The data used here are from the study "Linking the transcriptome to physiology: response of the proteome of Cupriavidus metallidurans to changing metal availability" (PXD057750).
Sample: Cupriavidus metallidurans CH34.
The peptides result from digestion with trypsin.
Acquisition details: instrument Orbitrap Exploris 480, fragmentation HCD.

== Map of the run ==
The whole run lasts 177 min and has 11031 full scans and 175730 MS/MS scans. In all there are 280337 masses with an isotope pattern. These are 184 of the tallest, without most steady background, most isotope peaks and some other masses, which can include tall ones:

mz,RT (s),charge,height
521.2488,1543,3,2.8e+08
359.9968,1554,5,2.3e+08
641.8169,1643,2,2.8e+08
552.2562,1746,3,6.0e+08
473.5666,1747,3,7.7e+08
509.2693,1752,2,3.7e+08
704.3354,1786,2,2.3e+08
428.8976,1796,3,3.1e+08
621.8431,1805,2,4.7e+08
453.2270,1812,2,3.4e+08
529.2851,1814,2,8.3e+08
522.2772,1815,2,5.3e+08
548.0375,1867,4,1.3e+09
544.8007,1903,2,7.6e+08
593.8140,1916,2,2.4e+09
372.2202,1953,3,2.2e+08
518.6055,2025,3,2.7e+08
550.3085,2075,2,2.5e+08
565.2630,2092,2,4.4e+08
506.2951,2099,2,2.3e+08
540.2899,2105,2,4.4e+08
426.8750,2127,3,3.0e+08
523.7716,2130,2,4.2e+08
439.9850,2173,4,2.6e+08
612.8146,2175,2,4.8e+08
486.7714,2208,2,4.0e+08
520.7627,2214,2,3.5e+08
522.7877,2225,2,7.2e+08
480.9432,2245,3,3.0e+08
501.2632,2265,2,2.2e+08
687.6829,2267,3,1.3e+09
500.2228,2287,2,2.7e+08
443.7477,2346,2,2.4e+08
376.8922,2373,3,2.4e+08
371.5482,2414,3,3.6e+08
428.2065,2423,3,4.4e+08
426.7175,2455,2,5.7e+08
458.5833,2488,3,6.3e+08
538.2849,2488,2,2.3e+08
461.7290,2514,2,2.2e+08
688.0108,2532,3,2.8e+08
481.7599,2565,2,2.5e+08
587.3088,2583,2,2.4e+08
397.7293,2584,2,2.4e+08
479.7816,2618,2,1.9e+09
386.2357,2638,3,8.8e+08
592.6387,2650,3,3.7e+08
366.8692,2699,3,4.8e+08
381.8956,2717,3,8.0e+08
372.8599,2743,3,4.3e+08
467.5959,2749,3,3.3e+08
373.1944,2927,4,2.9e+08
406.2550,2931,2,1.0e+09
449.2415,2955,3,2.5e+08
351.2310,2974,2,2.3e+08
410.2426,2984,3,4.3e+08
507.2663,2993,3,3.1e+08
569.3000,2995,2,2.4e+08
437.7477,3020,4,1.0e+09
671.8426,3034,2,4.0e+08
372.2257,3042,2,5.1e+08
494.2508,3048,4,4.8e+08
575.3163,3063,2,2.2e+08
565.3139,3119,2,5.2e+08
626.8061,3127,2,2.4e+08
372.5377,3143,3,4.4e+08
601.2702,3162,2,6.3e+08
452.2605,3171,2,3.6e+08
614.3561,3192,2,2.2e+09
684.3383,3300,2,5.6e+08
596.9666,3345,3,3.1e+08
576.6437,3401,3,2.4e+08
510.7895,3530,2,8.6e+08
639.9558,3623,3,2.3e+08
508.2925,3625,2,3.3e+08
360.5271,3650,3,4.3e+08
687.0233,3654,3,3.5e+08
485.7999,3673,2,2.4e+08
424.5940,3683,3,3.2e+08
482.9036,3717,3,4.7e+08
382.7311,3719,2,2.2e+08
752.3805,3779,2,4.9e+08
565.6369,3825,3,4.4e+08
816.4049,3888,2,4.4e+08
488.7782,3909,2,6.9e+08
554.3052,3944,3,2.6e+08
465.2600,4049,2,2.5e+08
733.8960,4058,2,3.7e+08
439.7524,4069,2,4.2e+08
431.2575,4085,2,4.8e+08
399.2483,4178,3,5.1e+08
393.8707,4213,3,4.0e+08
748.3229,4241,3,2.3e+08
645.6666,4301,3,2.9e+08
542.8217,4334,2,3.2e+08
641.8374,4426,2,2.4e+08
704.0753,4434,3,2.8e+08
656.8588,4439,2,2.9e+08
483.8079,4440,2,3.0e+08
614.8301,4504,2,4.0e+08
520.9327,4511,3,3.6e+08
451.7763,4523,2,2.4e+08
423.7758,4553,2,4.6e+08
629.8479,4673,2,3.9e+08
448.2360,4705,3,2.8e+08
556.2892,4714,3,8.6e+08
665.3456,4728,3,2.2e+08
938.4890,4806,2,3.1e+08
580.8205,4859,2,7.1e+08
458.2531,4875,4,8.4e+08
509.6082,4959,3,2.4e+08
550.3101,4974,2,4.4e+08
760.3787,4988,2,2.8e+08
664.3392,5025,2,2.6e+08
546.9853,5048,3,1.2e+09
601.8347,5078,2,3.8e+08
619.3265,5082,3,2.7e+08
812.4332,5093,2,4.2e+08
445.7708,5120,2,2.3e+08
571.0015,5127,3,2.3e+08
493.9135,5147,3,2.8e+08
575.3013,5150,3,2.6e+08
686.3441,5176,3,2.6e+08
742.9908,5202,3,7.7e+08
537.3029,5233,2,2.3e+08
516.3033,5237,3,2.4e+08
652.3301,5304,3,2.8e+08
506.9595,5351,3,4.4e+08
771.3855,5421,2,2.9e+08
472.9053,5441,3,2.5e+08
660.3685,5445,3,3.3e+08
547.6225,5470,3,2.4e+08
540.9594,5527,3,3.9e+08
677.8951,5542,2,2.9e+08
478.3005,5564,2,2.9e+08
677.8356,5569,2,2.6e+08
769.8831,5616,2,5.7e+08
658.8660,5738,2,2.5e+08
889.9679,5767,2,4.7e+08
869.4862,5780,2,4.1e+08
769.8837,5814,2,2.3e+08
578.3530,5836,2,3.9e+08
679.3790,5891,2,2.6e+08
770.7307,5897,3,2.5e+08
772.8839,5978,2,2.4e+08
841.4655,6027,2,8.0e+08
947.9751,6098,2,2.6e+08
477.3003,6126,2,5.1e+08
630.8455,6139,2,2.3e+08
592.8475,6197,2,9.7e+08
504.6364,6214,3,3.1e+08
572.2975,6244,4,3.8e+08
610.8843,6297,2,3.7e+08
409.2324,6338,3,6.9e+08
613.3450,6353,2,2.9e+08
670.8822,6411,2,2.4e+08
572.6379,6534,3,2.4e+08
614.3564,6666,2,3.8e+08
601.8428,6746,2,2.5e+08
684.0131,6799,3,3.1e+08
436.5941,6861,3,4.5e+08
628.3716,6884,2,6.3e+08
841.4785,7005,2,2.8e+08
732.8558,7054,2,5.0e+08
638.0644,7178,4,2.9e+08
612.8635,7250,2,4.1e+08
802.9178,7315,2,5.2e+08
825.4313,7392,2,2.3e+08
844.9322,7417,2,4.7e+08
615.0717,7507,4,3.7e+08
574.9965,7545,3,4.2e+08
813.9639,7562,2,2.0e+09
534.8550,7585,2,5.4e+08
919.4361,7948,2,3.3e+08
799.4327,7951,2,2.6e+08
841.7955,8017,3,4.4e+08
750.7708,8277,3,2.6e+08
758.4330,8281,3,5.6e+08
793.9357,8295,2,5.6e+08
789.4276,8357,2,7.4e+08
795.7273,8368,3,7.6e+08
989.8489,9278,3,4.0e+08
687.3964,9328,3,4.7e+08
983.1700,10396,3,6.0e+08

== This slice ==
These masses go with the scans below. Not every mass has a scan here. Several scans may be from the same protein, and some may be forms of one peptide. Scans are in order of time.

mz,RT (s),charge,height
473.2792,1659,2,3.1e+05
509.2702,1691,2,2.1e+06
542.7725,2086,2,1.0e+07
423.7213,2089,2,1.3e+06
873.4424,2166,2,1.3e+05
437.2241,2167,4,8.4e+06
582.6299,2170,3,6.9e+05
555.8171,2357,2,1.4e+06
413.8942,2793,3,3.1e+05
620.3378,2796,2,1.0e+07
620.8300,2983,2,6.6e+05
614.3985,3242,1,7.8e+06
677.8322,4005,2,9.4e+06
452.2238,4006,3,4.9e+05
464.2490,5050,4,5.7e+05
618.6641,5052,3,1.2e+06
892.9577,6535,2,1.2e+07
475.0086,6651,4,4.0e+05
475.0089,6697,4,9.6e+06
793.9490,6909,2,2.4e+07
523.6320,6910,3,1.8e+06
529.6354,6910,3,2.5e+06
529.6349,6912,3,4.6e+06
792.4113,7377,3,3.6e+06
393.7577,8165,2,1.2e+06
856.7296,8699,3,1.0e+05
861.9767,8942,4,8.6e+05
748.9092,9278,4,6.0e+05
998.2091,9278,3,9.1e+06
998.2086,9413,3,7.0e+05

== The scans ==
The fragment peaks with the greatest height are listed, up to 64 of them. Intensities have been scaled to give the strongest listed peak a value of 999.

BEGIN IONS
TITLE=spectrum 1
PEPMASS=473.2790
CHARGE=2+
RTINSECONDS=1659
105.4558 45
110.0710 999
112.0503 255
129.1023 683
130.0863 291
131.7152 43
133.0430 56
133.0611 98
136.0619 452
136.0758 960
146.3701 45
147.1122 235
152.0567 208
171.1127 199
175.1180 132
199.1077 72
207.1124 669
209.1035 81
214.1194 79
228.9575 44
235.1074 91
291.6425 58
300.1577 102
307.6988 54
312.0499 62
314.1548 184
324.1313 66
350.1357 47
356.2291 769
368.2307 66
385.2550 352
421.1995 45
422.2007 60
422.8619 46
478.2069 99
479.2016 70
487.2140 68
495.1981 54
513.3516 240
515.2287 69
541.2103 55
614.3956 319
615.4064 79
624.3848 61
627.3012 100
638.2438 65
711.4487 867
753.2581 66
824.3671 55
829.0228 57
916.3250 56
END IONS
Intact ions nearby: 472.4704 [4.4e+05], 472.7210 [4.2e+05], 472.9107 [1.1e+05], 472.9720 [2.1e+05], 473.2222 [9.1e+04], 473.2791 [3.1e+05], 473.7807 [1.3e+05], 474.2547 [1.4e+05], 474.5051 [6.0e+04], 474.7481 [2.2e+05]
What each peak is: 136.0758 -> immonium Y | 171.1127 -> int. PT-CO | 175.1180 -> y1 | 199.1077 -> int. PT | 207.1124 -> a2 | 235.1074 -> b2 | 307.6988 -> y5++ | 356.2291 -> y6++ | 368.2307 -> y3-NH3 | 385.2550 -> y3 | 513.3516 -> y4 | 614.3956 -> y5 | 711.4487 -> y6
Candidate: AYPTKPIR, firm, 99%
Protein: Extra-cytoplasmic Solute Receptor (bug, Q1LP56)

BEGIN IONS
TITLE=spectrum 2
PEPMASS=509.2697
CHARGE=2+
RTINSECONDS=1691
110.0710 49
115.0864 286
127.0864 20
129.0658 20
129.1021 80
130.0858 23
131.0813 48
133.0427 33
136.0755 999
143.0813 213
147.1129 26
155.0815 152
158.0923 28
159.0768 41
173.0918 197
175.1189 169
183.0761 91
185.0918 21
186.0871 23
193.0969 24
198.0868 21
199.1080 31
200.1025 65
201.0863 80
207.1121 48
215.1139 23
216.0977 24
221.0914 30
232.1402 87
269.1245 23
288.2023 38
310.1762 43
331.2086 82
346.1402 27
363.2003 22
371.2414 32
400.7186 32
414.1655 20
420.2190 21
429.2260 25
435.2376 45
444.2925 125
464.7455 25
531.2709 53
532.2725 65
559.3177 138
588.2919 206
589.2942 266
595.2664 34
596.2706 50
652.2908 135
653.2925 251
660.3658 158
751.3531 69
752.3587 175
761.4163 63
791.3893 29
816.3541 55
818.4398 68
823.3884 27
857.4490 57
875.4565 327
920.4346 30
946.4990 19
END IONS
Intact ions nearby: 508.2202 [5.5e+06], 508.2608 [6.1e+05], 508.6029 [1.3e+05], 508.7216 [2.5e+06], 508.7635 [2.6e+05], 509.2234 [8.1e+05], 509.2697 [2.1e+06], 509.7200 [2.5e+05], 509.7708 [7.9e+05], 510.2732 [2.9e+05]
What each peak is: 115.0864 -> a2 | 143.0813 -> b2 | 158.0923 -> y1-NH3 | 175.1189 -> y1 | 186.0871 -> int. AGG | 198.0868 -> int. GGT-H2O | 200.1025 -> b3 | 215.1139 -> y2-NH3 | 216.0977 -> int. GGT | 232.1402 -> y2 | 331.2086 -> y3 | 400.7186 -> y8-H2O++ | 429.2260 -> y9-H2O++ | 444.2925 -> y4 | 464.7455 -> y10-H2O++ | 559.3177 -> y5 | 660.3658 -> y6 | 761.4163 -> y7 | 818.4398 -> y8 | 857.4490 -> y9-H2O | 875.4565 -> y9 | 946.4990 -> y10
Candidate: AAGGTTDIVGR, firm, 99%
Protein: Extra-cytoplasmic Solute Receptor (bug, Q1LP56)

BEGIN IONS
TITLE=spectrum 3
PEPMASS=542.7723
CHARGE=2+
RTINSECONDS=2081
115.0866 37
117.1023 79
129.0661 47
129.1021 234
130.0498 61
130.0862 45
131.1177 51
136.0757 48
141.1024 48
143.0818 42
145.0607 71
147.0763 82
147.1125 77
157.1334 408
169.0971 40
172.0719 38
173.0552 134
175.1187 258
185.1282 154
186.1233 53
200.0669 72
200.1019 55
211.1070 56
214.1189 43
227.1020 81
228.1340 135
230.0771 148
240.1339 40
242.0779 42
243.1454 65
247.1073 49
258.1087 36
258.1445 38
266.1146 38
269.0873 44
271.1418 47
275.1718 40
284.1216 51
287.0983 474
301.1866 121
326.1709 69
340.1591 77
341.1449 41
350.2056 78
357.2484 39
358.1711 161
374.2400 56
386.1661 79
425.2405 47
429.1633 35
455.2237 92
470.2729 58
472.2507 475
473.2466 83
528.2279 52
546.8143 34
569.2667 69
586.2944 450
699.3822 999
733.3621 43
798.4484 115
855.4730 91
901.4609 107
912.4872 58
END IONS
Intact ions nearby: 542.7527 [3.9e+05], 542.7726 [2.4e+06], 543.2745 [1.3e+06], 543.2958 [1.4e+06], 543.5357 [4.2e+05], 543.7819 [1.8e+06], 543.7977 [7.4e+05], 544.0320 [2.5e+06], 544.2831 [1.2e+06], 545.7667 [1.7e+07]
What each peak is: 141.1024 -> int. PA-CO | 145.0607 -> a2 | 169.0971 -> int. PA | 172.0719 -> int. GGG | 173.0552 -> b2 | 175.1187 -> y1 | 214.1189 -> int. GGV | 228.1340 -> int. LN | 230.0771 -> b3 | 269.0873 -> b4-H2O | 271.1418 -> int. GGGV | 287.0983 -> b4 | 358.1711 -> y3-NH3 | 386.1661 -> b5 | 455.2237 -> y4-NH3 | 472.2507 -> y4 | 569.2667 -> y5-NH3 | 586.2944 -> y5 | 699.3822 -> y6 | 798.4484 -> y7 | 855.4730 -> y8 | 912.4872 -> y9
Candidate: DGGGVLNPAER, firm, 99%
Protein: Metal-dependent amidohydrolase (TAT secreted) (Rmet_0005, Q1LSI5)

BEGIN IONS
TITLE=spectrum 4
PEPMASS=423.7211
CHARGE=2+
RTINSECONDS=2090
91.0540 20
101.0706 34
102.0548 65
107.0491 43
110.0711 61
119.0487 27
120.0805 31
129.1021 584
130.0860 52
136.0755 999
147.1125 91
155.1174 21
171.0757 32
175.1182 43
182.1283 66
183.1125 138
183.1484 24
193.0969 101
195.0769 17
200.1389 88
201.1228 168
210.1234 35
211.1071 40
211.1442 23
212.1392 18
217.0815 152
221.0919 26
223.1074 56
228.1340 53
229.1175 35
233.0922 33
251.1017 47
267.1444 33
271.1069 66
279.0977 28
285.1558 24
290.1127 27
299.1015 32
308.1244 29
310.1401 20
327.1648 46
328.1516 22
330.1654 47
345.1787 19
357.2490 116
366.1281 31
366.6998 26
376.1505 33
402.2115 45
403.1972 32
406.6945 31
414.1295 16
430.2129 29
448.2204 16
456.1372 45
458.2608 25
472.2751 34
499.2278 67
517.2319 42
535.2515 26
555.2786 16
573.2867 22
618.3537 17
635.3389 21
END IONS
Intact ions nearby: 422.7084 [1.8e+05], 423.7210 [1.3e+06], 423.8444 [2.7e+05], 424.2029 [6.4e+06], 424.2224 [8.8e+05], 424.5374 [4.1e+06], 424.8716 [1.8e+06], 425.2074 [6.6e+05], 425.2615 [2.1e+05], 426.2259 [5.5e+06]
What each peak is: 129.1021 -> y1-H2O | 130.0860 -> y1-NH3 | 136.0755 -> immonium Y | 147.1125 -> y1 | 195.0769 -> b2-NH3 | 357.2490 -> y3 | 366.6998 -> y6++ | 376.1505 -> int. PYD | 472.2751 -> y4 | 635.3389 -> y5
Candidate: NPYDPIK, firm, 98%
Protein: Extra-cytoplasmic Solute Receptor (bug, Q1LP56)

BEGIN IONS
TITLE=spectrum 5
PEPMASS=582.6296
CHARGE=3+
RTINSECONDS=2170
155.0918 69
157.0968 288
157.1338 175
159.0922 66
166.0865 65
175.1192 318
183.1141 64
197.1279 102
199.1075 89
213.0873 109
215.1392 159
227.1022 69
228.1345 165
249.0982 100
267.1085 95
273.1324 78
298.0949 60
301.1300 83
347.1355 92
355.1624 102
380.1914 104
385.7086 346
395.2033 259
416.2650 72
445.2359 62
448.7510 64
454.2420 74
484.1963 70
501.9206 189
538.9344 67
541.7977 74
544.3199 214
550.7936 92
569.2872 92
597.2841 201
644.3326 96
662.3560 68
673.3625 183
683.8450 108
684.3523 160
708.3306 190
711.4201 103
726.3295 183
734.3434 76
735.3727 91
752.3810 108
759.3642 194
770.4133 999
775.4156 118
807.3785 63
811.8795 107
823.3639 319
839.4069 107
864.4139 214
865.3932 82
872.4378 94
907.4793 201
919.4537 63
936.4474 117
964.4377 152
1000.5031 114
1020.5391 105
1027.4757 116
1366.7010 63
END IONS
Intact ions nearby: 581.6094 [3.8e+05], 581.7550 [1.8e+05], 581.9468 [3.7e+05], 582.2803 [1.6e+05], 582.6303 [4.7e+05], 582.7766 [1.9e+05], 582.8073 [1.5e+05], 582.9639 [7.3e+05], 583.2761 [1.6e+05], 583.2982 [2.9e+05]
What each peak is: 175.1192 -> y1 | 215.1392 -> a2 | 347.1355 -> int. C[+57.0215]SV | 355.1624 -> int. PEQ | 380.1914 -> b3 | 385.7086 -> y6++ | 416.2650 -> y3 | 445.2359 -> y7-H2O++ | 454.2420 -> y7++ | 484.1963 -> int. HC[+57.0215]SV | 501.9206 -> y12+++ | 544.3199 -> y4 | 673.3625 -> y5 | 683.8450 -> y11++ | 684.3523 -> y11++ 13C | 726.3295 -> b6 | 752.3810 -> y12++ | 770.4133 -> y6 | 839.4069 -> b7 | 907.4793 -> y7 | 1020.5391 -> y8 | 1366.7010 -> y11
Candidate: IEHC[+57.0215]SVLHPEQIQR, firm, 99%
Protein: Metal-dependent amidohydrolase (TAT secreted) (Rmet_0005, Q1LSI5)

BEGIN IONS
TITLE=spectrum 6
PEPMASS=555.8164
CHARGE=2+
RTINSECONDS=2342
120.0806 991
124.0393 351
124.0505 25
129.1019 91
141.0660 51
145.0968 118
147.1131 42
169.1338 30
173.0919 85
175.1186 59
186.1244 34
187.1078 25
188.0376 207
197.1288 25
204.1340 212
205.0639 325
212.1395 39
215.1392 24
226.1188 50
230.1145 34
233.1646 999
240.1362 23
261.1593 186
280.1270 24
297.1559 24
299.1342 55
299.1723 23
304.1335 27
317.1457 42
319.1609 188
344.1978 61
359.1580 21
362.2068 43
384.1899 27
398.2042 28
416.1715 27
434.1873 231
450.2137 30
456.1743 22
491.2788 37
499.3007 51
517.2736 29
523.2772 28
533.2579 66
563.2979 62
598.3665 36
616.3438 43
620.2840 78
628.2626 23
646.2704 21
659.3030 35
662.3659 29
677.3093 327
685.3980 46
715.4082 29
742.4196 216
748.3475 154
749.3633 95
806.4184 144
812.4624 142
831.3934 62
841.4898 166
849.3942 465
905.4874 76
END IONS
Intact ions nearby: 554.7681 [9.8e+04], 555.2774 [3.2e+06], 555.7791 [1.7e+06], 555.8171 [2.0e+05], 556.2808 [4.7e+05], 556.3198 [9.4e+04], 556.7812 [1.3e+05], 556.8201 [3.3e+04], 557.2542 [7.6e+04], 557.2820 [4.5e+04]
What each peak is: 175.1186 -> y1 | 299.1723 -> b3 | 517.2736 -> y4 | 616.3438 -> y5 | 715.4082 -> y6 | 812.4624 -> y7
Candidate: LGQPVVVENR, fair, 75%; else IGQPVVVENR, speculative, 10%
Protein: Extra-cytoplasmic Solute Receptor (bug, Q1LP56)
Likely co-fragmented peptide: FITAGSVDDGK, 2+, precursor 555.28. Ions: 147.1131 -> y1 | 204.1340 -> y2 | 261.1593 -> b2 | 319.1609 -> y3 | 362.2068 -> b3 | 434.1873 -> y4 | 533.2579 -> y5 | 677.3093 -> y7 | 748.3475 -> y8 | 849.3942 -> y9

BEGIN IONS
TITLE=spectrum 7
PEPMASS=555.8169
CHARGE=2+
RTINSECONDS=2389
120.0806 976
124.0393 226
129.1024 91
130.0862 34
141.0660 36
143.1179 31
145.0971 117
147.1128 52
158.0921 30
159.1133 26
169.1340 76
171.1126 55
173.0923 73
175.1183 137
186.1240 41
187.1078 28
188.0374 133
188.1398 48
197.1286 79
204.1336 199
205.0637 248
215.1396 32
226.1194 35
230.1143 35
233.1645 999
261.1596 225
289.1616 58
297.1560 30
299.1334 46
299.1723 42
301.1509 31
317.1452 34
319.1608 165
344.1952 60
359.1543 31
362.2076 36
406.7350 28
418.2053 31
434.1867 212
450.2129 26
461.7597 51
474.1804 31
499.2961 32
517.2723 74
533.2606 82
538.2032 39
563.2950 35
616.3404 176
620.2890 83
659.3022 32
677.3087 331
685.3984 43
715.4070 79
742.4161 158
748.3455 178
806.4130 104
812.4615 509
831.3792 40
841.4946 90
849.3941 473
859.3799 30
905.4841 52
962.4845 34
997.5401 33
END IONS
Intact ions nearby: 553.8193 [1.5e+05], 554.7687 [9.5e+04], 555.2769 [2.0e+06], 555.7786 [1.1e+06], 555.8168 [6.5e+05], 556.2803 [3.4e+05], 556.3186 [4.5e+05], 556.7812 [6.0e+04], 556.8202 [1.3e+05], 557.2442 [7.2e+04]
What each peak is: 143.1179 -> a2 | 158.0921 -> y1-NH3 | 171.1126 -> b2 | 175.1183 -> y1 | 289.1616 -> y2 | 299.1723 -> b3 | 406.7350 -> y7++ | 418.2053 -> y3 | 461.7597 -> y8-H2O++ | 517.2723 -> y4 | 616.3404 -> y5 | 715.4070 -> y6 | 812.4615 -> y7 | 997.5401 -> y9
Candidate: LGQPVVVENR, good, 85%; else IGQPVVVENR, speculative, 15%
Protein: Extra-cytoplasmic Solute Receptor (bug, Q1LP56)

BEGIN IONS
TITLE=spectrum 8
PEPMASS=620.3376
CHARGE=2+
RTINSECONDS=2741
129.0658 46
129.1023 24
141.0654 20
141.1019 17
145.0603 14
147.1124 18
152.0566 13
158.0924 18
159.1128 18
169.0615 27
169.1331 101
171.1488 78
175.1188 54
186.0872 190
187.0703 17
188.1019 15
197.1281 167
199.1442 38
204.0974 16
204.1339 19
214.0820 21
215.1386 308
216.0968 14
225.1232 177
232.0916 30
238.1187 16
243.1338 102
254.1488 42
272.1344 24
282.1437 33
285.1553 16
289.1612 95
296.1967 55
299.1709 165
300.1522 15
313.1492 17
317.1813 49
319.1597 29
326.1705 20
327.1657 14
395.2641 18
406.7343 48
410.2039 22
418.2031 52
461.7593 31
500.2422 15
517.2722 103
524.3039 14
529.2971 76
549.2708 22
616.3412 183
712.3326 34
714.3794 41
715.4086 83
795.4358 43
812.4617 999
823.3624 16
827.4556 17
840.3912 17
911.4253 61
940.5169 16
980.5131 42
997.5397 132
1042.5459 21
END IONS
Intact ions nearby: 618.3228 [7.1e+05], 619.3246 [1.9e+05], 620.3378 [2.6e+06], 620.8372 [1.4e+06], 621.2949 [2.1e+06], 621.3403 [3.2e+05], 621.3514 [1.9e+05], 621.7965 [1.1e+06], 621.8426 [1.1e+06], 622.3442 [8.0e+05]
Against scan 7, this peptide measures about 129.04 Da heavier. Shared peaks include that scan's y2, y3, y4, y5, y6, y7, y7++ and y9. Moved by the same mass: that scan's b2 to 300.1522 (b3 here).
What each peak is: 158.0924 -> y1-NH3 | 169.1331 -> int. PV-CO | 171.1488 -> int. VV-CO | 175.1188 -> y1 | 186.0872 -> int. GQ | 197.1281 -> int. PV | 199.1442 -> int. VV | 215.1386 -> a2 | 225.1232 -> b2-H2O | 243.1338 -> b2 | 272.1344 -> y2-NH3 | 282.1437 -> b3-H2O | 289.1612 -> y2 | 296.1967 -> int. PVV | 299.1709 -> int. LGQ | 300.1522 -> b3 | 395.2641 -> int. PVVV | 406.7343 -> y7++ | 410.2039 -> b4-H2O | 418.2031 -> y3 | 461.7593 -> y8-H2O++ | 500.2422 -> y4-NH3 | 517.2722 -> y4 | 524.3039 -> int. PVVVE | 616.3412 -> y5 | 715.4086 -> y6 | 795.4358 -> y7-NH3 | 812.4617 -> y7 | 940.5169 -> y8 | 980.5131 -> y9-NH3 | 997.5397 -> y9
Candidate: ELGQPVVVENR, firm, 99%
Protein: Extra-cytoplasmic Solute Receptor (bug, Q1LP56)

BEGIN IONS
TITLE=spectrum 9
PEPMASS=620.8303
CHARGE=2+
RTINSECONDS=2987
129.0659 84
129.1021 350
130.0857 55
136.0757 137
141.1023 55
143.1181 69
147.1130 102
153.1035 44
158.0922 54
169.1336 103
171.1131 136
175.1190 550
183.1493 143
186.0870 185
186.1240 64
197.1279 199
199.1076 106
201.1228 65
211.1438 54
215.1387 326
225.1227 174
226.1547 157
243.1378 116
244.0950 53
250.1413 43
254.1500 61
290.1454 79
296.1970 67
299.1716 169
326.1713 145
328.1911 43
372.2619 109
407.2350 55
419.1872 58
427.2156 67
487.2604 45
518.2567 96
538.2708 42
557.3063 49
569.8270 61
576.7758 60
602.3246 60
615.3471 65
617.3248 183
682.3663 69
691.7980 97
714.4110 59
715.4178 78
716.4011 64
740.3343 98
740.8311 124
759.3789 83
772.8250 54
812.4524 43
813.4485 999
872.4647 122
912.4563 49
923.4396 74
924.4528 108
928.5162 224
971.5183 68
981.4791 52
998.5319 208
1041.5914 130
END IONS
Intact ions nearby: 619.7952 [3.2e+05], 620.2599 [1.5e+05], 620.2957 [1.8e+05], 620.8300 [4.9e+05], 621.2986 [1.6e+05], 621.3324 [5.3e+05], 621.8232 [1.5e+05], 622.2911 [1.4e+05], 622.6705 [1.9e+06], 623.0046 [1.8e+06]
Against scan 8, this peptide measures about 0.99 Da heavier. The peaks in common include that scan's b2 and y1. Shifted by that mass: that scan's y2 to 290.1454, y3 to 419.1872, y4 to 518.2567, y5 to 617.3248, y6 to 716.4011.
What each peak is: 158.0922 -> y1-NH3 | 175.1190 -> y1 | 215.1387 -> a2 | 225.1227 -> b2-H2O | 243.1378 -> b2 | 290.1454 -> y2 | 296.1970 -> int. PVV | 299.1716 -> int. LGQ | 407.2350 -> y7++ | 419.1872 -> y3 | 518.2567 -> y4 | 617.3248 -> y5 | 716.4011 -> y6 | 813.4485 -> y7 | 998.5319 -> y9
Candidate: ELGQPVVVEN[+0.9840]R, firm, 99%
Protein: Extra-cytoplasmic Solute Receptor (bug, Q1LP56)

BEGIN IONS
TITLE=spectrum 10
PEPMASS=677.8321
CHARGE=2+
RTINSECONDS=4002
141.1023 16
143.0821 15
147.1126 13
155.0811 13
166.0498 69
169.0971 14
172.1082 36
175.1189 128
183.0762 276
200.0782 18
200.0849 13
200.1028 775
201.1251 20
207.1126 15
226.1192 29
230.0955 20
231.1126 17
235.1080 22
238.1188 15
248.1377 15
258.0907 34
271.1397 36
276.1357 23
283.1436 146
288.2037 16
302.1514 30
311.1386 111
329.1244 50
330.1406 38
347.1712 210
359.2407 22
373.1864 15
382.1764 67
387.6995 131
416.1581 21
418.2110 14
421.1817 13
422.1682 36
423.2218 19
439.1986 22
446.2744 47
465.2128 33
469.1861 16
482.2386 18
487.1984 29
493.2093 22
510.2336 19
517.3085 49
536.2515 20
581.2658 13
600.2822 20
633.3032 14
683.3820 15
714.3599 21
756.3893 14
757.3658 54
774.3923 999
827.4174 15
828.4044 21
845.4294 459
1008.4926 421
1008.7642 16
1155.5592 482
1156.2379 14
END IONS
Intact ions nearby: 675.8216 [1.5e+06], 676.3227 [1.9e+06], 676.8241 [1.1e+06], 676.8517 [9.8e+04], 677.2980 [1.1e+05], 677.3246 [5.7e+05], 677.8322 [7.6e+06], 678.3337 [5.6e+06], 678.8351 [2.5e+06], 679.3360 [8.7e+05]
What each peak is: 141.1023 -> int. AP-CO | 169.0971 -> int. AP | 172.1082 -> a2 | 175.1189 -> y1 | 183.0762 -> b2-NH3 | 200.1028 -> b2 | 207.1126 -> int. YA-CO | 230.0955 -> int. PC[+57.0215]-CO | 235.1080 -> int. YA | 248.1377 -> int. QF-CO | 258.0907 -> int. PC[+57.0215] | 276.1357 -> int. QF | 283.1436 -> int. FY-CO | 288.2037 -> y2 | 311.1386 -> int. FY | 330.1406 -> b3-NH3 | 347.1712 -> b3 | 359.2407 -> y3 | 382.1764 -> int. FYA | 387.6995 -> y7++ | 416.1581 -> int. PC[+57.0215]AS | 423.2218 -> y8++ | 439.1986 -> int. QFY | 446.2744 -> y4 | 482.2386 -> a4 | 487.1984 -> int. PC[+57.0215]ASA | 493.2093 -> b4-NH3 | 510.2336 -> b4 | 517.3085 -> y5 | 581.2658 -> b5 | 600.2822 -> int. PC[+57.0215]ASAL | 633.3032 -> y11-H2O++ | 757.3658 -> y7-NH3 | 774.3923 -> y7 | 827.4174 -> y8-H2O | 828.4044 -> y8-NH3 | 845.4294 -> y8 | 1008.4926 -> y9 | 1155.5592 -> y10
Candidate: AQFYAPC[+57.0215]ASALR, firm, 99%
Protein: Metal-dependent amidohydrolase (TAT secreted) (Rmet_0005, Q1LSI5)

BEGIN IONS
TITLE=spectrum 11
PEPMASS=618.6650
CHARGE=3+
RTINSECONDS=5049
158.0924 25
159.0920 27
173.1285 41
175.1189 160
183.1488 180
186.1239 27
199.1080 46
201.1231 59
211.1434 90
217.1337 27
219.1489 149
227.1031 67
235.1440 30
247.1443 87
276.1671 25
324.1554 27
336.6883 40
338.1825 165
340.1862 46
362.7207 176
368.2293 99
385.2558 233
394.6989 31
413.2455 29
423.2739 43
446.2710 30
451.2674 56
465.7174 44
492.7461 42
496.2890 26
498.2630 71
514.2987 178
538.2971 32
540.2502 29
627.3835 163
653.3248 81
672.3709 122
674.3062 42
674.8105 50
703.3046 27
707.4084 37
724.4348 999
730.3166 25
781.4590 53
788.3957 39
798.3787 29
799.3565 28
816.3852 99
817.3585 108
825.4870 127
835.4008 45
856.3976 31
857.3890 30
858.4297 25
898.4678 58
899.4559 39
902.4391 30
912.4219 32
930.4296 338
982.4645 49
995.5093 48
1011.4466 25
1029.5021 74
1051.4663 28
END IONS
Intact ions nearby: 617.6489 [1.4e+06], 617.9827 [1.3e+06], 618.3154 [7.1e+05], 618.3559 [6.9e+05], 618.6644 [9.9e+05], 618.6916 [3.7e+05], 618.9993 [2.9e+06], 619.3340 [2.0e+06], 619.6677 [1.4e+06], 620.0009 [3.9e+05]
What each peak is: 158.0924 -> y1-NH3 | 173.1285 -> a2 | 175.1189 -> y1 | 183.1488 -> int. PI-CO | 199.1080 -> int. TP | 201.1231 -> b2 | 211.1434 -> int. PI | 217.1337 -> b4-H2O++ | 227.1031 -> int. EP | 338.1825 -> int. SLH | 340.1862 -> int. PIE | 362.7207 -> y6++ | 368.2293 -> y3-NH3 | 385.2558 -> y3 | 413.2455 -> y7++ | 423.2739 -> a4 | 451.2674 -> b4 | 465.7174 -> b8++ | 496.2890 -> y4-H2O | 514.2987 -> y4 | 538.2971 -> b5 | 627.3835 -> y5 | 653.3248 -> b6 | 707.4084 -> y6-NH3 | 724.4348 -> y6 | 788.3957 -> a7 | 798.3787 -> b7-H2O | 816.3852 -> b7 | 825.4870 -> y7 | 902.4391 -> a8 | 912.4219 -> b8-H2O | 930.4296 -> b8 | 1029.5021 -> b9
Candidate: ISLHSDYNVTPIEPIR, firm, 99%
Protein: Metal-dependent amidohydrolase (TAT secreted) (Rmet_0005, Q1LSI5)

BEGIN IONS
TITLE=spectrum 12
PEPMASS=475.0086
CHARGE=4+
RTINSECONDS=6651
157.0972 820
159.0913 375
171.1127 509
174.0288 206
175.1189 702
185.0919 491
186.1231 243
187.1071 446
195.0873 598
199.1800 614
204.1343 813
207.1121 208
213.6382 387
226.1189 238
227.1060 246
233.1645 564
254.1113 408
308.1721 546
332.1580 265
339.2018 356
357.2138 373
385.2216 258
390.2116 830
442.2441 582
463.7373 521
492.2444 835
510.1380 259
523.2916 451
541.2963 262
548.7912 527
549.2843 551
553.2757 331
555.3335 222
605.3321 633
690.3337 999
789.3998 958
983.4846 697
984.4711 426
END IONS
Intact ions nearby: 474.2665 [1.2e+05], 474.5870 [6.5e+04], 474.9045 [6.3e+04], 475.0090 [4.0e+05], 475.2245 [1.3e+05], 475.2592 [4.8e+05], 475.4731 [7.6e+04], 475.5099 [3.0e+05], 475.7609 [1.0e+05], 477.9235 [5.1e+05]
What each peak is: 157.0972 -> int. GV | 159.0913 -> immonium W | 171.1127 -> b2 | 185.0919 -> int. SP | 186.1231 -> y2-H2O | 187.1071 -> y2-NH3 | 195.0873 -> int. GH | 204.1343 -> y2 | 308.1721 -> int. IGH | 332.1580 -> int. PSF | 339.2018 -> b4-H2O | 357.2138 -> b4 | 390.2116 -> y3 | 463.7373 -> y7++ | 492.2444 -> y8++ | 523.2916 -> b6-H2O | 541.2963 -> b6 | 548.7912 -> y9++ | 553.2757 -> y4 | 605.3321 -> y10++ | 690.3337 -> y5 | 789.3998 -> y6 | 983.4846 -> y8
Candidate: LGVSPSFLIGHVHYWGK, firm, 99%
Protein: Metal-dependent amidohydrolase (TAT secreted) (Rmet_0005, Q1LSI5)

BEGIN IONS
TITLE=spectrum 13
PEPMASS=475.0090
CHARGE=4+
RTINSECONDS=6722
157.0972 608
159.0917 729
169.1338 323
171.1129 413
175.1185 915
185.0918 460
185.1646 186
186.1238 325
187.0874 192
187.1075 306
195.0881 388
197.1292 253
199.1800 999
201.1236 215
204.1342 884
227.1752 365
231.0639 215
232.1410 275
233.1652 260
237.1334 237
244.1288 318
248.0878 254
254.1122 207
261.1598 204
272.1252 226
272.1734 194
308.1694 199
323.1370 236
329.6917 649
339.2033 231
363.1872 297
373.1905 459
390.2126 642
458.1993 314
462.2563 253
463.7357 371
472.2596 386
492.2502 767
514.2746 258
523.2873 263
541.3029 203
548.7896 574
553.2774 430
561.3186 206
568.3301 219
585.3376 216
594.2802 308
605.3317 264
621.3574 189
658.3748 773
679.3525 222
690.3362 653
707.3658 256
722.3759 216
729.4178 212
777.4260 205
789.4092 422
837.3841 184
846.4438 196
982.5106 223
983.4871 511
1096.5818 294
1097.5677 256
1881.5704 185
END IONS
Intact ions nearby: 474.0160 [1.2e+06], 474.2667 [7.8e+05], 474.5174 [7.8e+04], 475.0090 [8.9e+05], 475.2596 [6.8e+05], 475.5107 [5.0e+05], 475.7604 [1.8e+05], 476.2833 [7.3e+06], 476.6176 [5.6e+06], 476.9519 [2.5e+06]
Same precursor as scan 12. The peaks in common include that scan's y4, y5, y6, y7++, y8, y8++, y9++ and y10++.
What each peak is: 159.0917 -> immonium W | 171.1129 -> b2 | 186.1238 -> y2-H2O | 187.1075 -> y2-NH3 | 204.1342 -> y2 | 244.1288 -> int. GVS | 254.1122 -> int. SPS-H2O | 272.1252 -> int. SPS | 339.2033 -> b4-H2O | 373.1905 -> y3-NH3 | 390.2126 -> y3 | 463.7357 -> y7++ | 492.2502 -> y8++ | 514.2746 -> y13+++ | 523.2873 -> b6-H2O | 541.3029 -> b6 | 548.7896 -> y9++ | 553.2774 -> y4 | 605.3317 -> y10++ | 690.3362 -> y5 | 722.3759 -> y12++ | 789.4092 -> y6 | 983.4871 -> y8 | 1096.5818 -> y9
Candidate: LGVSPSFLIGHVHYWGK, firm, 99%
Protein: Metal-dependent amidohydrolase (TAT secreted) (Rmet_0005, Q1LSI5)

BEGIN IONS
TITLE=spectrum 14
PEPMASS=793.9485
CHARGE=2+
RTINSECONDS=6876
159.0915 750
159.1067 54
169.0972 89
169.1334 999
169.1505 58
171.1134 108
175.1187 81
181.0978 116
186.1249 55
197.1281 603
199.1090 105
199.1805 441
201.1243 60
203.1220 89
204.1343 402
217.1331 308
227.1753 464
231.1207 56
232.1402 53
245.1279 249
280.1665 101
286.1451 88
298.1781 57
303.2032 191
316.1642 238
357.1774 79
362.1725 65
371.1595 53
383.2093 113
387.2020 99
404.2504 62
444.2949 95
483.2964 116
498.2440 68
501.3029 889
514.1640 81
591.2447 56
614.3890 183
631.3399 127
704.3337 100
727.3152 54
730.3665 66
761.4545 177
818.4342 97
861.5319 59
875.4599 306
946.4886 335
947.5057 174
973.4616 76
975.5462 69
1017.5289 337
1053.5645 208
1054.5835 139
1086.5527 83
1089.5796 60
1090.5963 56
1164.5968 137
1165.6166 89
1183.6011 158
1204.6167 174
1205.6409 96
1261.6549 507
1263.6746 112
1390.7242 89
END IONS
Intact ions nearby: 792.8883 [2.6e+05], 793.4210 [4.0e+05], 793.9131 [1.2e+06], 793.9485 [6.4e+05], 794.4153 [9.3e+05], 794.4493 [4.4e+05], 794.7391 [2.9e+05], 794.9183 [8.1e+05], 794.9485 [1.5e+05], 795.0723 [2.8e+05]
Compared with scan 2, this peptide measures about 569.36 Da heavier. Recurring here: that scan's y1, y2, y4, y8, y9 and y10.
What each peak is: 175.1187 -> y1 | 199.1805 -> a2 | 227.1753 -> b2 | 232.1402 -> y2 | 316.1642 -> int. PFA | 387.2020 -> int. PFAA | 444.2949 -> y4 | 818.4342 -> y8 | 875.4599 -> y9 | 946.4886 -> y10 | 1017.5289 -> y11 | 1164.5968 -> y12 | 1261.6549 -> y13
Candidate: LIVPFAAGGTTDIVGR, firm, 99%
Protein: Extra-cytoplasmic Solute Receptor (bug, Q1LP56)

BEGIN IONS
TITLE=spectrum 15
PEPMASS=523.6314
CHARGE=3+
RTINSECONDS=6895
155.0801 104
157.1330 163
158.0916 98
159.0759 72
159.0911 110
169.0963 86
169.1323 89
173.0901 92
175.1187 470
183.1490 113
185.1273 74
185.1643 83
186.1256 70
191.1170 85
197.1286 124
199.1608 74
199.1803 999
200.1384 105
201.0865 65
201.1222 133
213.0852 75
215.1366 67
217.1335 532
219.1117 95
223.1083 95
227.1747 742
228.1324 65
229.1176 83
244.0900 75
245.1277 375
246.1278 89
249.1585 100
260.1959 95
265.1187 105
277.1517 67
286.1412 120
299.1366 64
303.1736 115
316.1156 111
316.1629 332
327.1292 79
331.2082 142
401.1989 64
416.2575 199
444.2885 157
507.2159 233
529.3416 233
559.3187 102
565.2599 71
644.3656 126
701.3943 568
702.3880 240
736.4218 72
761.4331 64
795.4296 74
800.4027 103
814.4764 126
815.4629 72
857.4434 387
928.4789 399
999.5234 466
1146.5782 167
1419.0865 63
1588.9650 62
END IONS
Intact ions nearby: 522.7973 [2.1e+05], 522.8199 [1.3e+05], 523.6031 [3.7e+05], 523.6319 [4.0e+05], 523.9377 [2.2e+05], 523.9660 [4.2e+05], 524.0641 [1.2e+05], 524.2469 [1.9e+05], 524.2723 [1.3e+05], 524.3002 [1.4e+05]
What each peak is: 158.0916 -> y1-NH3 | 175.1187 -> y1 | 199.1803 -> a2 | 227.1747 -> b2 | 299.1366 -> int. GGT[-18.0106]T | 316.1629 -> int. PFA | 331.2082 -> y3 | 444.2885 -> y4 | 559.3187 -> y5 | 857.4434 -> y9 | 928.4789 -> y10 | 999.5234 -> y11 | 1146.5782 -> y12
Candidate: LIVPFAAGGT[-18.0106]TDIVGR, tentative, 45%; else LIVPFAAGGTT[-18.0106]DIVGR, tentative, 45%; else another sequence or form, speculative, 10%
Protein: Extra-cytoplasmic Solute Receptor (bug, Q1LP56)

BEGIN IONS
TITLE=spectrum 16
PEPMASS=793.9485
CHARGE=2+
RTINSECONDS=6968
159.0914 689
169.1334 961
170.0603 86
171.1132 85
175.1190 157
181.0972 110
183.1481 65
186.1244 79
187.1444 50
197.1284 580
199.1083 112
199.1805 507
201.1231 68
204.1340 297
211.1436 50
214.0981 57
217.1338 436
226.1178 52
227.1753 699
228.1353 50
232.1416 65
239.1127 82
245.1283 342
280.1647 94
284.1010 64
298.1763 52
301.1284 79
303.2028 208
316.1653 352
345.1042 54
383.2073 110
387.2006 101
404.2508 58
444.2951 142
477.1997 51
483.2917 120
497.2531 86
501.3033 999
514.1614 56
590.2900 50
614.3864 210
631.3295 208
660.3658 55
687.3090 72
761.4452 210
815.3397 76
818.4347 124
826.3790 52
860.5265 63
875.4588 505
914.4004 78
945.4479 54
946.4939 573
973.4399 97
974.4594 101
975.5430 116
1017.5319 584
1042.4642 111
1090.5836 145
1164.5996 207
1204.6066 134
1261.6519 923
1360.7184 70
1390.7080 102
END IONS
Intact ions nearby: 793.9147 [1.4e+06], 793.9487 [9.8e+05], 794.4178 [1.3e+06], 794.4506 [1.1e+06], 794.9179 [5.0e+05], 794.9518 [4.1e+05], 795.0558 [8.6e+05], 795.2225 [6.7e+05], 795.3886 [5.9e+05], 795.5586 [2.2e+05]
Same precursor as scan 14, but 2 min later. Shared peaks include scan 14's y2, y4, y8, y9, y10, y11, y12 and y13.
What each peak is: 175.1190 -> y1 | 199.1805 -> a2 | 227.1753 -> b2 | 232.1416 -> y2 | 316.1653 -> int. PFA | 387.2006 -> int. PFAA | 444.2951 -> y4 | 631.3295 -> y13++ | 660.3658 -> y6 | 818.4347 -> y8 | 875.4588 -> y9 | 946.4939 -> y10 | 1017.5319 -> y11 | 1164.5996 -> y12 | 1261.6519 -> y13 | 1360.7184 -> y14
Candidate: LIVPFAAGGTTDIVGR, firm, 99%
Protein: Extra-cytoplasmic Solute Receptor (bug, Q1LP56)

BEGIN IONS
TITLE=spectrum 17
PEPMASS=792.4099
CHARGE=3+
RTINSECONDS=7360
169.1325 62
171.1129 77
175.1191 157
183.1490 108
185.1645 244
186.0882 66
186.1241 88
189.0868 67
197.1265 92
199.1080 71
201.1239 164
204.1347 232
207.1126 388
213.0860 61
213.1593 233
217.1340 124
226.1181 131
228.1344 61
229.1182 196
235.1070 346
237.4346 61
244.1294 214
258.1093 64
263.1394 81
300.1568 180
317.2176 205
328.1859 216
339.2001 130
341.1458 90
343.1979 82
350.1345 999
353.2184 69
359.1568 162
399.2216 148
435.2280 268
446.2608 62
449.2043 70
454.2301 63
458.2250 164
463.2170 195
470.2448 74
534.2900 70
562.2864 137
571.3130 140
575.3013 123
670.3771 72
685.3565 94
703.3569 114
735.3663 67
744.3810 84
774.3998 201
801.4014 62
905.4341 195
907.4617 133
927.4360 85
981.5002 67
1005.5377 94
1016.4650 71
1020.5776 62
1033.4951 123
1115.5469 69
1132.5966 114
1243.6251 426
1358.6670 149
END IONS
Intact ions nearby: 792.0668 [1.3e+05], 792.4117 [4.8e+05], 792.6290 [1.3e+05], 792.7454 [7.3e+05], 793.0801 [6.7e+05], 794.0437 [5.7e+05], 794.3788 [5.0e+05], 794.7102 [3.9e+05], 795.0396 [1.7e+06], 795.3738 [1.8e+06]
What each peak is: 171.1129 -> int. IG | 185.1645 -> int. LV-CO | 186.1241 -> y2-H2O | 201.1239 -> int. DL-CO | 204.1347 -> y2 | 207.1126 -> a2 | 213.0860 -> int. DP | 213.1593 -> int. LV | 229.1182 -> int. DL | 235.1070 -> b2 | 244.1294 -> int. DK | 258.1093 -> int. QE | 300.1568 -> int. ADL | 317.2176 -> y3 | 328.1859 -> int. DLV | 339.2001 -> int. PLQ | 343.1979 -> int. VDK | 350.1345 -> b3 | 359.1568 -> int. DKD | 399.2216 -> int. ADLV | 446.2608 -> y4 | 454.2301 -> int. DPLQ | 458.2250 -> int. VDKD | 463.2170 -> b4 | 470.2448 -> int. PLQM | 534.2900 -> a5 | 562.2864 -> b5 | 575.3013 -> y5 | 685.3565 -> y6-H2O | 703.3569 -> y6 | 735.3663 -> y13-NH3++ | 774.3998 -> y7 | 801.4014 -> b14++ | 905.4341 -> y8 | 907.4617 -> y16++ | 1016.4650 -> y9-NH3 | 1033.4951 -> y9 | 1115.5469 -> b10-NH3 | 1132.5966 -> b10 | 1243.6251 -> y11 | 1358.6670 -> y12
Candidate: YADLVIVDKDPLQMAQEEIGK, firm, 99%
Protein: Metal-dependent amidohydrolase (TAT secreted) (Rmet_0005, Q1LSI5)

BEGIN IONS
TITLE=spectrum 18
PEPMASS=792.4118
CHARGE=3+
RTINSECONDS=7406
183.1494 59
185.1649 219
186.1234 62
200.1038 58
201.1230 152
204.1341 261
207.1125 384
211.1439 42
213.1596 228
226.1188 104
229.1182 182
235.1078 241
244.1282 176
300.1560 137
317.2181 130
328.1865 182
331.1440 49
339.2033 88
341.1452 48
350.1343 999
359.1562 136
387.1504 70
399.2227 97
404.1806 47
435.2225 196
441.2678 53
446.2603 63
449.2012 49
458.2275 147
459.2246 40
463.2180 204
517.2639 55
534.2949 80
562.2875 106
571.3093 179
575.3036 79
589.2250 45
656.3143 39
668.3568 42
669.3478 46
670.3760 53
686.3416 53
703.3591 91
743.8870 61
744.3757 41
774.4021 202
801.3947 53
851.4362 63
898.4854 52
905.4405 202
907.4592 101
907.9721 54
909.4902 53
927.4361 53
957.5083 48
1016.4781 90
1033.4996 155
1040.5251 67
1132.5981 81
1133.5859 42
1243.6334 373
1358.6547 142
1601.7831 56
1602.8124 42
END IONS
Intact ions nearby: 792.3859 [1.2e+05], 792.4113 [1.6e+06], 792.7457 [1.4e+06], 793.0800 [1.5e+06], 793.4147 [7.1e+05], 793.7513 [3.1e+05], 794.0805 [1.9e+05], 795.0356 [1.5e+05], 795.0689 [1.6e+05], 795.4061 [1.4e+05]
Same precursor as scan 17. The peaks in common include that scan's y4, y5, y6, y7, y8, y9, y11 and y12.
What each peak is: 183.1494 -> int. PL-CO | 185.1649 -> int. LV-CO | 186.1234 -> y2-H2O | 200.1038 -> int. AQ | 201.1230 -> int. DL-CO | 204.1341 -> y2 | 207.1125 -> a2 | 211.1439 -> int. PL | 213.1596 -> int. LV | 229.1182 -> int. DL | 235.1078 -> b2 | 244.1282 -> int. DK | 300.1560 -> int. ADL | 317.2181 -> y3 | 328.1865 -> int. DLV | 331.1440 -> int. QMA | 339.2033 -> int. PLQ | 350.1343 -> b3 | 359.1562 -> int. DKD | 387.1504 -> int. QEE | 399.2227 -> int. ADLV | 435.2225 -> a4 | 441.2678 -> int. DLVI | 446.2603 -> y4 | 458.2275 -> int. VDKD | 463.2180 -> b4 | 534.2949 -> a5 | 562.2875 -> b5 | 575.3036 -> y5 | 686.3416 -> y6-NH3 | 703.3591 -> y6 | 743.8870 -> y13++ | 774.4021 -> y7 | 801.3947 -> y14++ | 905.4405 -> y8 | 1016.4781 -> y9-NH3 | 1033.4996 -> y9 | 1132.5981 -> b10 | 1243.6334 -> y11 | 1358.6547 -> y12 | 1601.7831 -> y14
Candidate: YADLVIVDKDPLQMAQEEIGK, firm, 99%
Protein: Metal-dependent amidohydrolase (TAT secreted) (Rmet_0005, Q1LSI5)

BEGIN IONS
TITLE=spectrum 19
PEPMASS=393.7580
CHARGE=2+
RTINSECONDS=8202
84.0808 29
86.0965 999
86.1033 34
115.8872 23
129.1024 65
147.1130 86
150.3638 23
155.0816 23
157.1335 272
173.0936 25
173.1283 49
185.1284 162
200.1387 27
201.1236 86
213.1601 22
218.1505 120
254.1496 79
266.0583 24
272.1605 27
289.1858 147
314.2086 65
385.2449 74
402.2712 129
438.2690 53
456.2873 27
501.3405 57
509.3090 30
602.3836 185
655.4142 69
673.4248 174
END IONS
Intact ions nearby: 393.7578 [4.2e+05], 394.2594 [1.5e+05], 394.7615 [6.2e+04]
What each peak is: none made
Candidate: unidentified

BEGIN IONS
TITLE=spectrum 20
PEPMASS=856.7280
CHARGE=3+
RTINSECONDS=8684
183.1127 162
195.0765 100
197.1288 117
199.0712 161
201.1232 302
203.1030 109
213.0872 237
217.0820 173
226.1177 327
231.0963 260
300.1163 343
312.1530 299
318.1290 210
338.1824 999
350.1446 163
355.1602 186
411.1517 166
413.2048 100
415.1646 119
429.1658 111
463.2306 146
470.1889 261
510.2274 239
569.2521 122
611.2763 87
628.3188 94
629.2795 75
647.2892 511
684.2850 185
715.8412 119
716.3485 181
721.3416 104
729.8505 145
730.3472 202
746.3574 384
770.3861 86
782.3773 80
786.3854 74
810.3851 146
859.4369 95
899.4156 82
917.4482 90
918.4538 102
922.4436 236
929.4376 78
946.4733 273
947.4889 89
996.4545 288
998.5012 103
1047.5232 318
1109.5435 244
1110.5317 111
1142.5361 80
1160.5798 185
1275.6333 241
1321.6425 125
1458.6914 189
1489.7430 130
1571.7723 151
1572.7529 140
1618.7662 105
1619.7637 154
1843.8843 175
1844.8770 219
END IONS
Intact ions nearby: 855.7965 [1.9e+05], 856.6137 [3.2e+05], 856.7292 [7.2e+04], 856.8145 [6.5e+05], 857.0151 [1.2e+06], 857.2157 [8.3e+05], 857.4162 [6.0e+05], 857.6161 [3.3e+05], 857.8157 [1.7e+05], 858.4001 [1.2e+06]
What each peak is: none made
Candidate: no confident match

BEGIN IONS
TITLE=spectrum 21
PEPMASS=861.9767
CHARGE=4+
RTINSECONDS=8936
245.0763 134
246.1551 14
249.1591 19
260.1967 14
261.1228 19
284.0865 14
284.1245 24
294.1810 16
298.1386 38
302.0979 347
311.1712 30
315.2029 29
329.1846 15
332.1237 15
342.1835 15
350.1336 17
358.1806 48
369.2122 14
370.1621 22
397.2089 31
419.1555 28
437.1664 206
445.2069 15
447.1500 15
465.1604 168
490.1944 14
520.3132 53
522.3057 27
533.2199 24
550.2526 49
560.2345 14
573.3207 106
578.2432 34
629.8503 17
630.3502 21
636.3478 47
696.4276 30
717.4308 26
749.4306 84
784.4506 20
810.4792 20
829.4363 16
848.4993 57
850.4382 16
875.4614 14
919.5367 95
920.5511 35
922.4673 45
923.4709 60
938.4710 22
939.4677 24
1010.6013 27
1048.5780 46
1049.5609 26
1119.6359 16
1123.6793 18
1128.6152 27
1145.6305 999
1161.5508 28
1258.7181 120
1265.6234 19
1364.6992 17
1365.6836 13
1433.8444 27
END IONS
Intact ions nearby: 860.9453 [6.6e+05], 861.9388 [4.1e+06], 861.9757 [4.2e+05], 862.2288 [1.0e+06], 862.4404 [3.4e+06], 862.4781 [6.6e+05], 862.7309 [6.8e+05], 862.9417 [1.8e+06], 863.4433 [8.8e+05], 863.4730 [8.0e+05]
What each peak is: 315.2029 -> y3 | 490.1944 -> b4 | 696.4276 -> y6 | 717.4308 -> y13++ | 810.4792 -> y7 | 850.4382 -> b15++ | 1010.6013 -> y9 | 1123.6793 -> y10 | 1161.5508 -> b10 | 1433.8444 -> y13
Candidate: NPYDPIKDFAPITNLVNVPNVLTVNPK[+57.0215]VPAK, speculative, 35%; else another sequence or form, fair, 65%
Protein: Extra-cytoplasmic Solute Receptor (bug, Q1LP56), if the peptide is right

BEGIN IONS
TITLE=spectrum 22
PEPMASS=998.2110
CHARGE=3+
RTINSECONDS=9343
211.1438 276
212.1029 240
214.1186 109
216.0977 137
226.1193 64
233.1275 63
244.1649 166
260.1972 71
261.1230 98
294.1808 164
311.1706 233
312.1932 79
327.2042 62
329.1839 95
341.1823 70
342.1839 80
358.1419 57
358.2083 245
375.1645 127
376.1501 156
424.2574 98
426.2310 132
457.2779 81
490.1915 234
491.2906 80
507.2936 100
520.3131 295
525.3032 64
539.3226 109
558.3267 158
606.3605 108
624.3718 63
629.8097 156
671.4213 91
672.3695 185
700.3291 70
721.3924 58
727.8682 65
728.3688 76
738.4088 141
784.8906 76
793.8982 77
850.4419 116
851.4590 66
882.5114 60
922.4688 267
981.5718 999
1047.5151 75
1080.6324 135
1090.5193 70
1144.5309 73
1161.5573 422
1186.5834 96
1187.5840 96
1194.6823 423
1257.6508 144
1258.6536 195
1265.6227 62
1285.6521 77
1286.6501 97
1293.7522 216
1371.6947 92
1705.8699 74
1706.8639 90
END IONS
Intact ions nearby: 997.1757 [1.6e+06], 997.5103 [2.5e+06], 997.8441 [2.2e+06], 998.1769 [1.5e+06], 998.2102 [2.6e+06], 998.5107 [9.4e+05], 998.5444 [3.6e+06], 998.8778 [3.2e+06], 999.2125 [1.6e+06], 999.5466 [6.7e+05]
What each peak is: 211.1438 -> int. PI | 212.1029 -> b2 | 214.1186 -> int. VN | 216.0977 -> int. TN | 233.1275 -> int. PY-CO | 244.1649 -> y2 | 261.1230 -> int. PY | 294.1808 -> int. PIT-H2O | 311.1706 -> int. NVP | 312.1932 -> int. PIT | 327.2042 -> y6-H2O++ | 329.1839 -> int. ITN | 341.1823 -> y3-NH3 | 358.1419 -> b3-NH3 | 358.2083 -> y3 | 375.1645 -> b3 | 376.1501 -> int. PYD | 424.2574 -> int. PNVL | 457.2779 -> y4 | 490.1915 -> b4 | 491.2906 -> y9++ | 525.3032 -> int. PNVLT | 539.3226 -> int. PITNL | 558.3267 -> y5 | 624.3718 -> int. PNVLTV | 629.8097 -> b11++ | 672.3695 -> int. PIKDFA | 700.3291 -> b6 | 727.8682 -> b13-H2O++ | 728.3688 -> b13-NH3++ | 784.8906 -> b14-H2O++ | 793.8982 -> b14++ | 850.4419 -> b15++ | 981.5718 -> y9 | 1080.6324 -> y10 | 1090.5193 -> b9 | 1144.5309 -> b10-NH3 | 1161.5573 -> b10 | 1194.6823 -> y11 | 1293.7522 -> y12 | 1371.6947 -> b12
Candidate: NPYDPIKDFAPITNLVNVPNVLTVNPK, firm, 99%
Protein: Extra-cytoplasmic Solute Receptor (bug, Q1LP56)

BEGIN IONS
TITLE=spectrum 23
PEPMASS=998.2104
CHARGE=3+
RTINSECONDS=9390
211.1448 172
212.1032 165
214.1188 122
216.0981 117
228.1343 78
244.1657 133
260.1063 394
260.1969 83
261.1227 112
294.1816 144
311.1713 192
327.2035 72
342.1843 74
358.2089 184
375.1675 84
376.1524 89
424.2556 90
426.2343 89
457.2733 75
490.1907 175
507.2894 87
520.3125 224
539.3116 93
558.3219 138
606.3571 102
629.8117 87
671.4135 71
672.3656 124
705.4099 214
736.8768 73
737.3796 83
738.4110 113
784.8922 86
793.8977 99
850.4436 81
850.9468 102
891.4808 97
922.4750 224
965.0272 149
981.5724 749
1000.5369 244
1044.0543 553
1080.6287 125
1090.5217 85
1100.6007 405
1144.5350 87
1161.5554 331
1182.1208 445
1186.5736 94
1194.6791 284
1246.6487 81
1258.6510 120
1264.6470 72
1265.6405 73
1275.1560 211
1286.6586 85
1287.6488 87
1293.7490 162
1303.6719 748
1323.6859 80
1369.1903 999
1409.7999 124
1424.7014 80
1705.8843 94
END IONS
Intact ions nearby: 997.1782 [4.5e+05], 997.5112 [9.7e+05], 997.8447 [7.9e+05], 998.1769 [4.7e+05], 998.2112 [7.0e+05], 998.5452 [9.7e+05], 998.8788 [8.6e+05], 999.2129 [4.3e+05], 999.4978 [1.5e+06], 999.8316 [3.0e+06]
Same precursor as scan 22. Shared peaks include that scan's y2, y3, y4, y5, y9, y10, y11 and y12.
What each peak is: 212.1032 -> b2 | 244.1657 -> y2 | 311.1713 -> int. NVP | 327.2035 -> y6-H2O++ | 358.2089 -> y3 | 375.1675 -> b3 | 376.1524 -> int. PYD | 424.2556 -> int. PNVL | 426.2343 -> int. PITN | 457.2733 -> y4 | 490.1907 -> b4 | 558.3219 -> y5 | 629.8117 -> b11++ | 671.4135 -> y6 | 736.8768 -> b13++ | 737.3796 -> b13++ 13C | 784.8922 -> b14-H2O++ | 793.8977 -> b14++ | 850.4436 -> b15++ | 850.9468 -> b15++ 13C | 981.5724 -> y9 | 1080.6287 -> y10 | 1090.5217 -> b9 | 1144.5350 -> b10-NH3 | 1161.5554 -> b10 | 1194.6791 -> y11 | 1293.7490 -> y12
Candidate: NPYDPIKDFAPITNLVNVPNVLTVNPK, firm, 99%
Protein: Extra-cytoplasmic Solute Receptor (bug, Q1LP56)

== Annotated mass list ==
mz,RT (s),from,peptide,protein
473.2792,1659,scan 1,AYPTKPIR,bug
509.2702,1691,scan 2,AAGGTTDIVGR,bug
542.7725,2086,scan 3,DGGGVLNPAER,Metal-dependent amidohydrolase (TAT secreted) (Q1LSI5)
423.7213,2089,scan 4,NPYDPIK,bug
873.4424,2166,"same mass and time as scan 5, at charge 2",IEHC[+57.0215]SVLHPEQIQR,Metal-dependent amidohydrolase (TAT secreted) (Q1LSI5)
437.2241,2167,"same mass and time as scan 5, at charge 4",IEHC[+57.0215]SVLHPEQIQR,Metal-dependent amidohydrolase (TAT secreted) (Q1LSI5)
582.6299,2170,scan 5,IEHC[+57.0215]SVLHPEQIQR,Metal-dependent amidohydrolase (TAT secreted) (Q1LSI5)
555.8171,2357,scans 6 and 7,LGQPVVVENR,bug
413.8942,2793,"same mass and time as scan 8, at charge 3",ELGQPVVVENR,bug
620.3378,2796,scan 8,ELGQPVVVENR,bug
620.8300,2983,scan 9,ELGQPVVVEN[+0.9840]R,bug
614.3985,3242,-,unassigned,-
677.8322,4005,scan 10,AQFYAPC[+57.0215]ASALR,Metal-dependent amidohydrolase (TAT secreted) (Q1LSI5)
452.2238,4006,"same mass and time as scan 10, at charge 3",AQFYAPC[+57.0215]ASALR,Metal-dependent amidohydrolase (TAT secreted) (Q1LSI5)
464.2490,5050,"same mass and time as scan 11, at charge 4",ISLHSDYNVTPIEPIR,Metal-dependent amidohydrolase (TAT secreted) (Q1LSI5)
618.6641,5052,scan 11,ISLHSDYNVTPIEPIR,Metal-dependent amidohydrolase (TAT secreted) (Q1LSI5)
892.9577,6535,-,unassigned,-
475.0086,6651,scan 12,LGVSPSFLIGHVHYWGK,Metal-dependent amidohydrolase (TAT secreted) (Q1LSI5)
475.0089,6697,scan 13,LGVSPSFLIGHVHYWGK,Metal-dependent amidohydrolase (TAT secreted) (Q1LSI5)
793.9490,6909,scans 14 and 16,LIVPFAAGGTTDIVGR,bug
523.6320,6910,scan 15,LIVPFAAGGT[-18.0106]TDIVGR (site uncertain),bug
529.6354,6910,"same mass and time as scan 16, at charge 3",LIVPFAAGGTTDIVGR,bug
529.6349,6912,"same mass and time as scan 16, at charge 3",LIVPFAAGGTTDIVGR,bug
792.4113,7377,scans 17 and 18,YADLVIVDKDPLQMAQEEIGK,Metal-dependent amidohydrolase (TAT secreted) (Q1LSI5)
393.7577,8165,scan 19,unassigned,-
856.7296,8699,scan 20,unassigned,-
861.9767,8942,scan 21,NPYDPIKDFAPITNLVNVPNVLTVNPK[+57.0215]VPAK (only a guess),"bug, if the peptide is right"
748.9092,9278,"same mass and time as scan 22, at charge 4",NPYDPIKDFAPITNLVNVPNVLTVNPK,bug
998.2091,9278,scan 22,NPYDPIKDFAPITNLVNVPNVLTVNPK,bug
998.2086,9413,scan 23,NPYDPIKDFAPITNLVNVPNVLTVNPK,bug

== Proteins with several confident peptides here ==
- Scans 1, 2, 4, 6, 7, 8, 9, 14, 15, 16, 22 and 23: 7 peptides of Extra-cytoplasmic Solute Receptor (bug, Q1LP56). These scans cover residues 58-81, 90-100 and 140-166 of its 356 residues. Scan 21 may belong here too.
- Scans 3, 5, 10, 11, 12, 13, 17 and 18: 6 peptides of Metal-dependent amidohydrolase (TAT secreted) (Rmet_0005, Q1LSI5). These scans cover residues 418-431, 435-451, 463-474, 479-494, 506-516 and 548-568 of its 584 residues.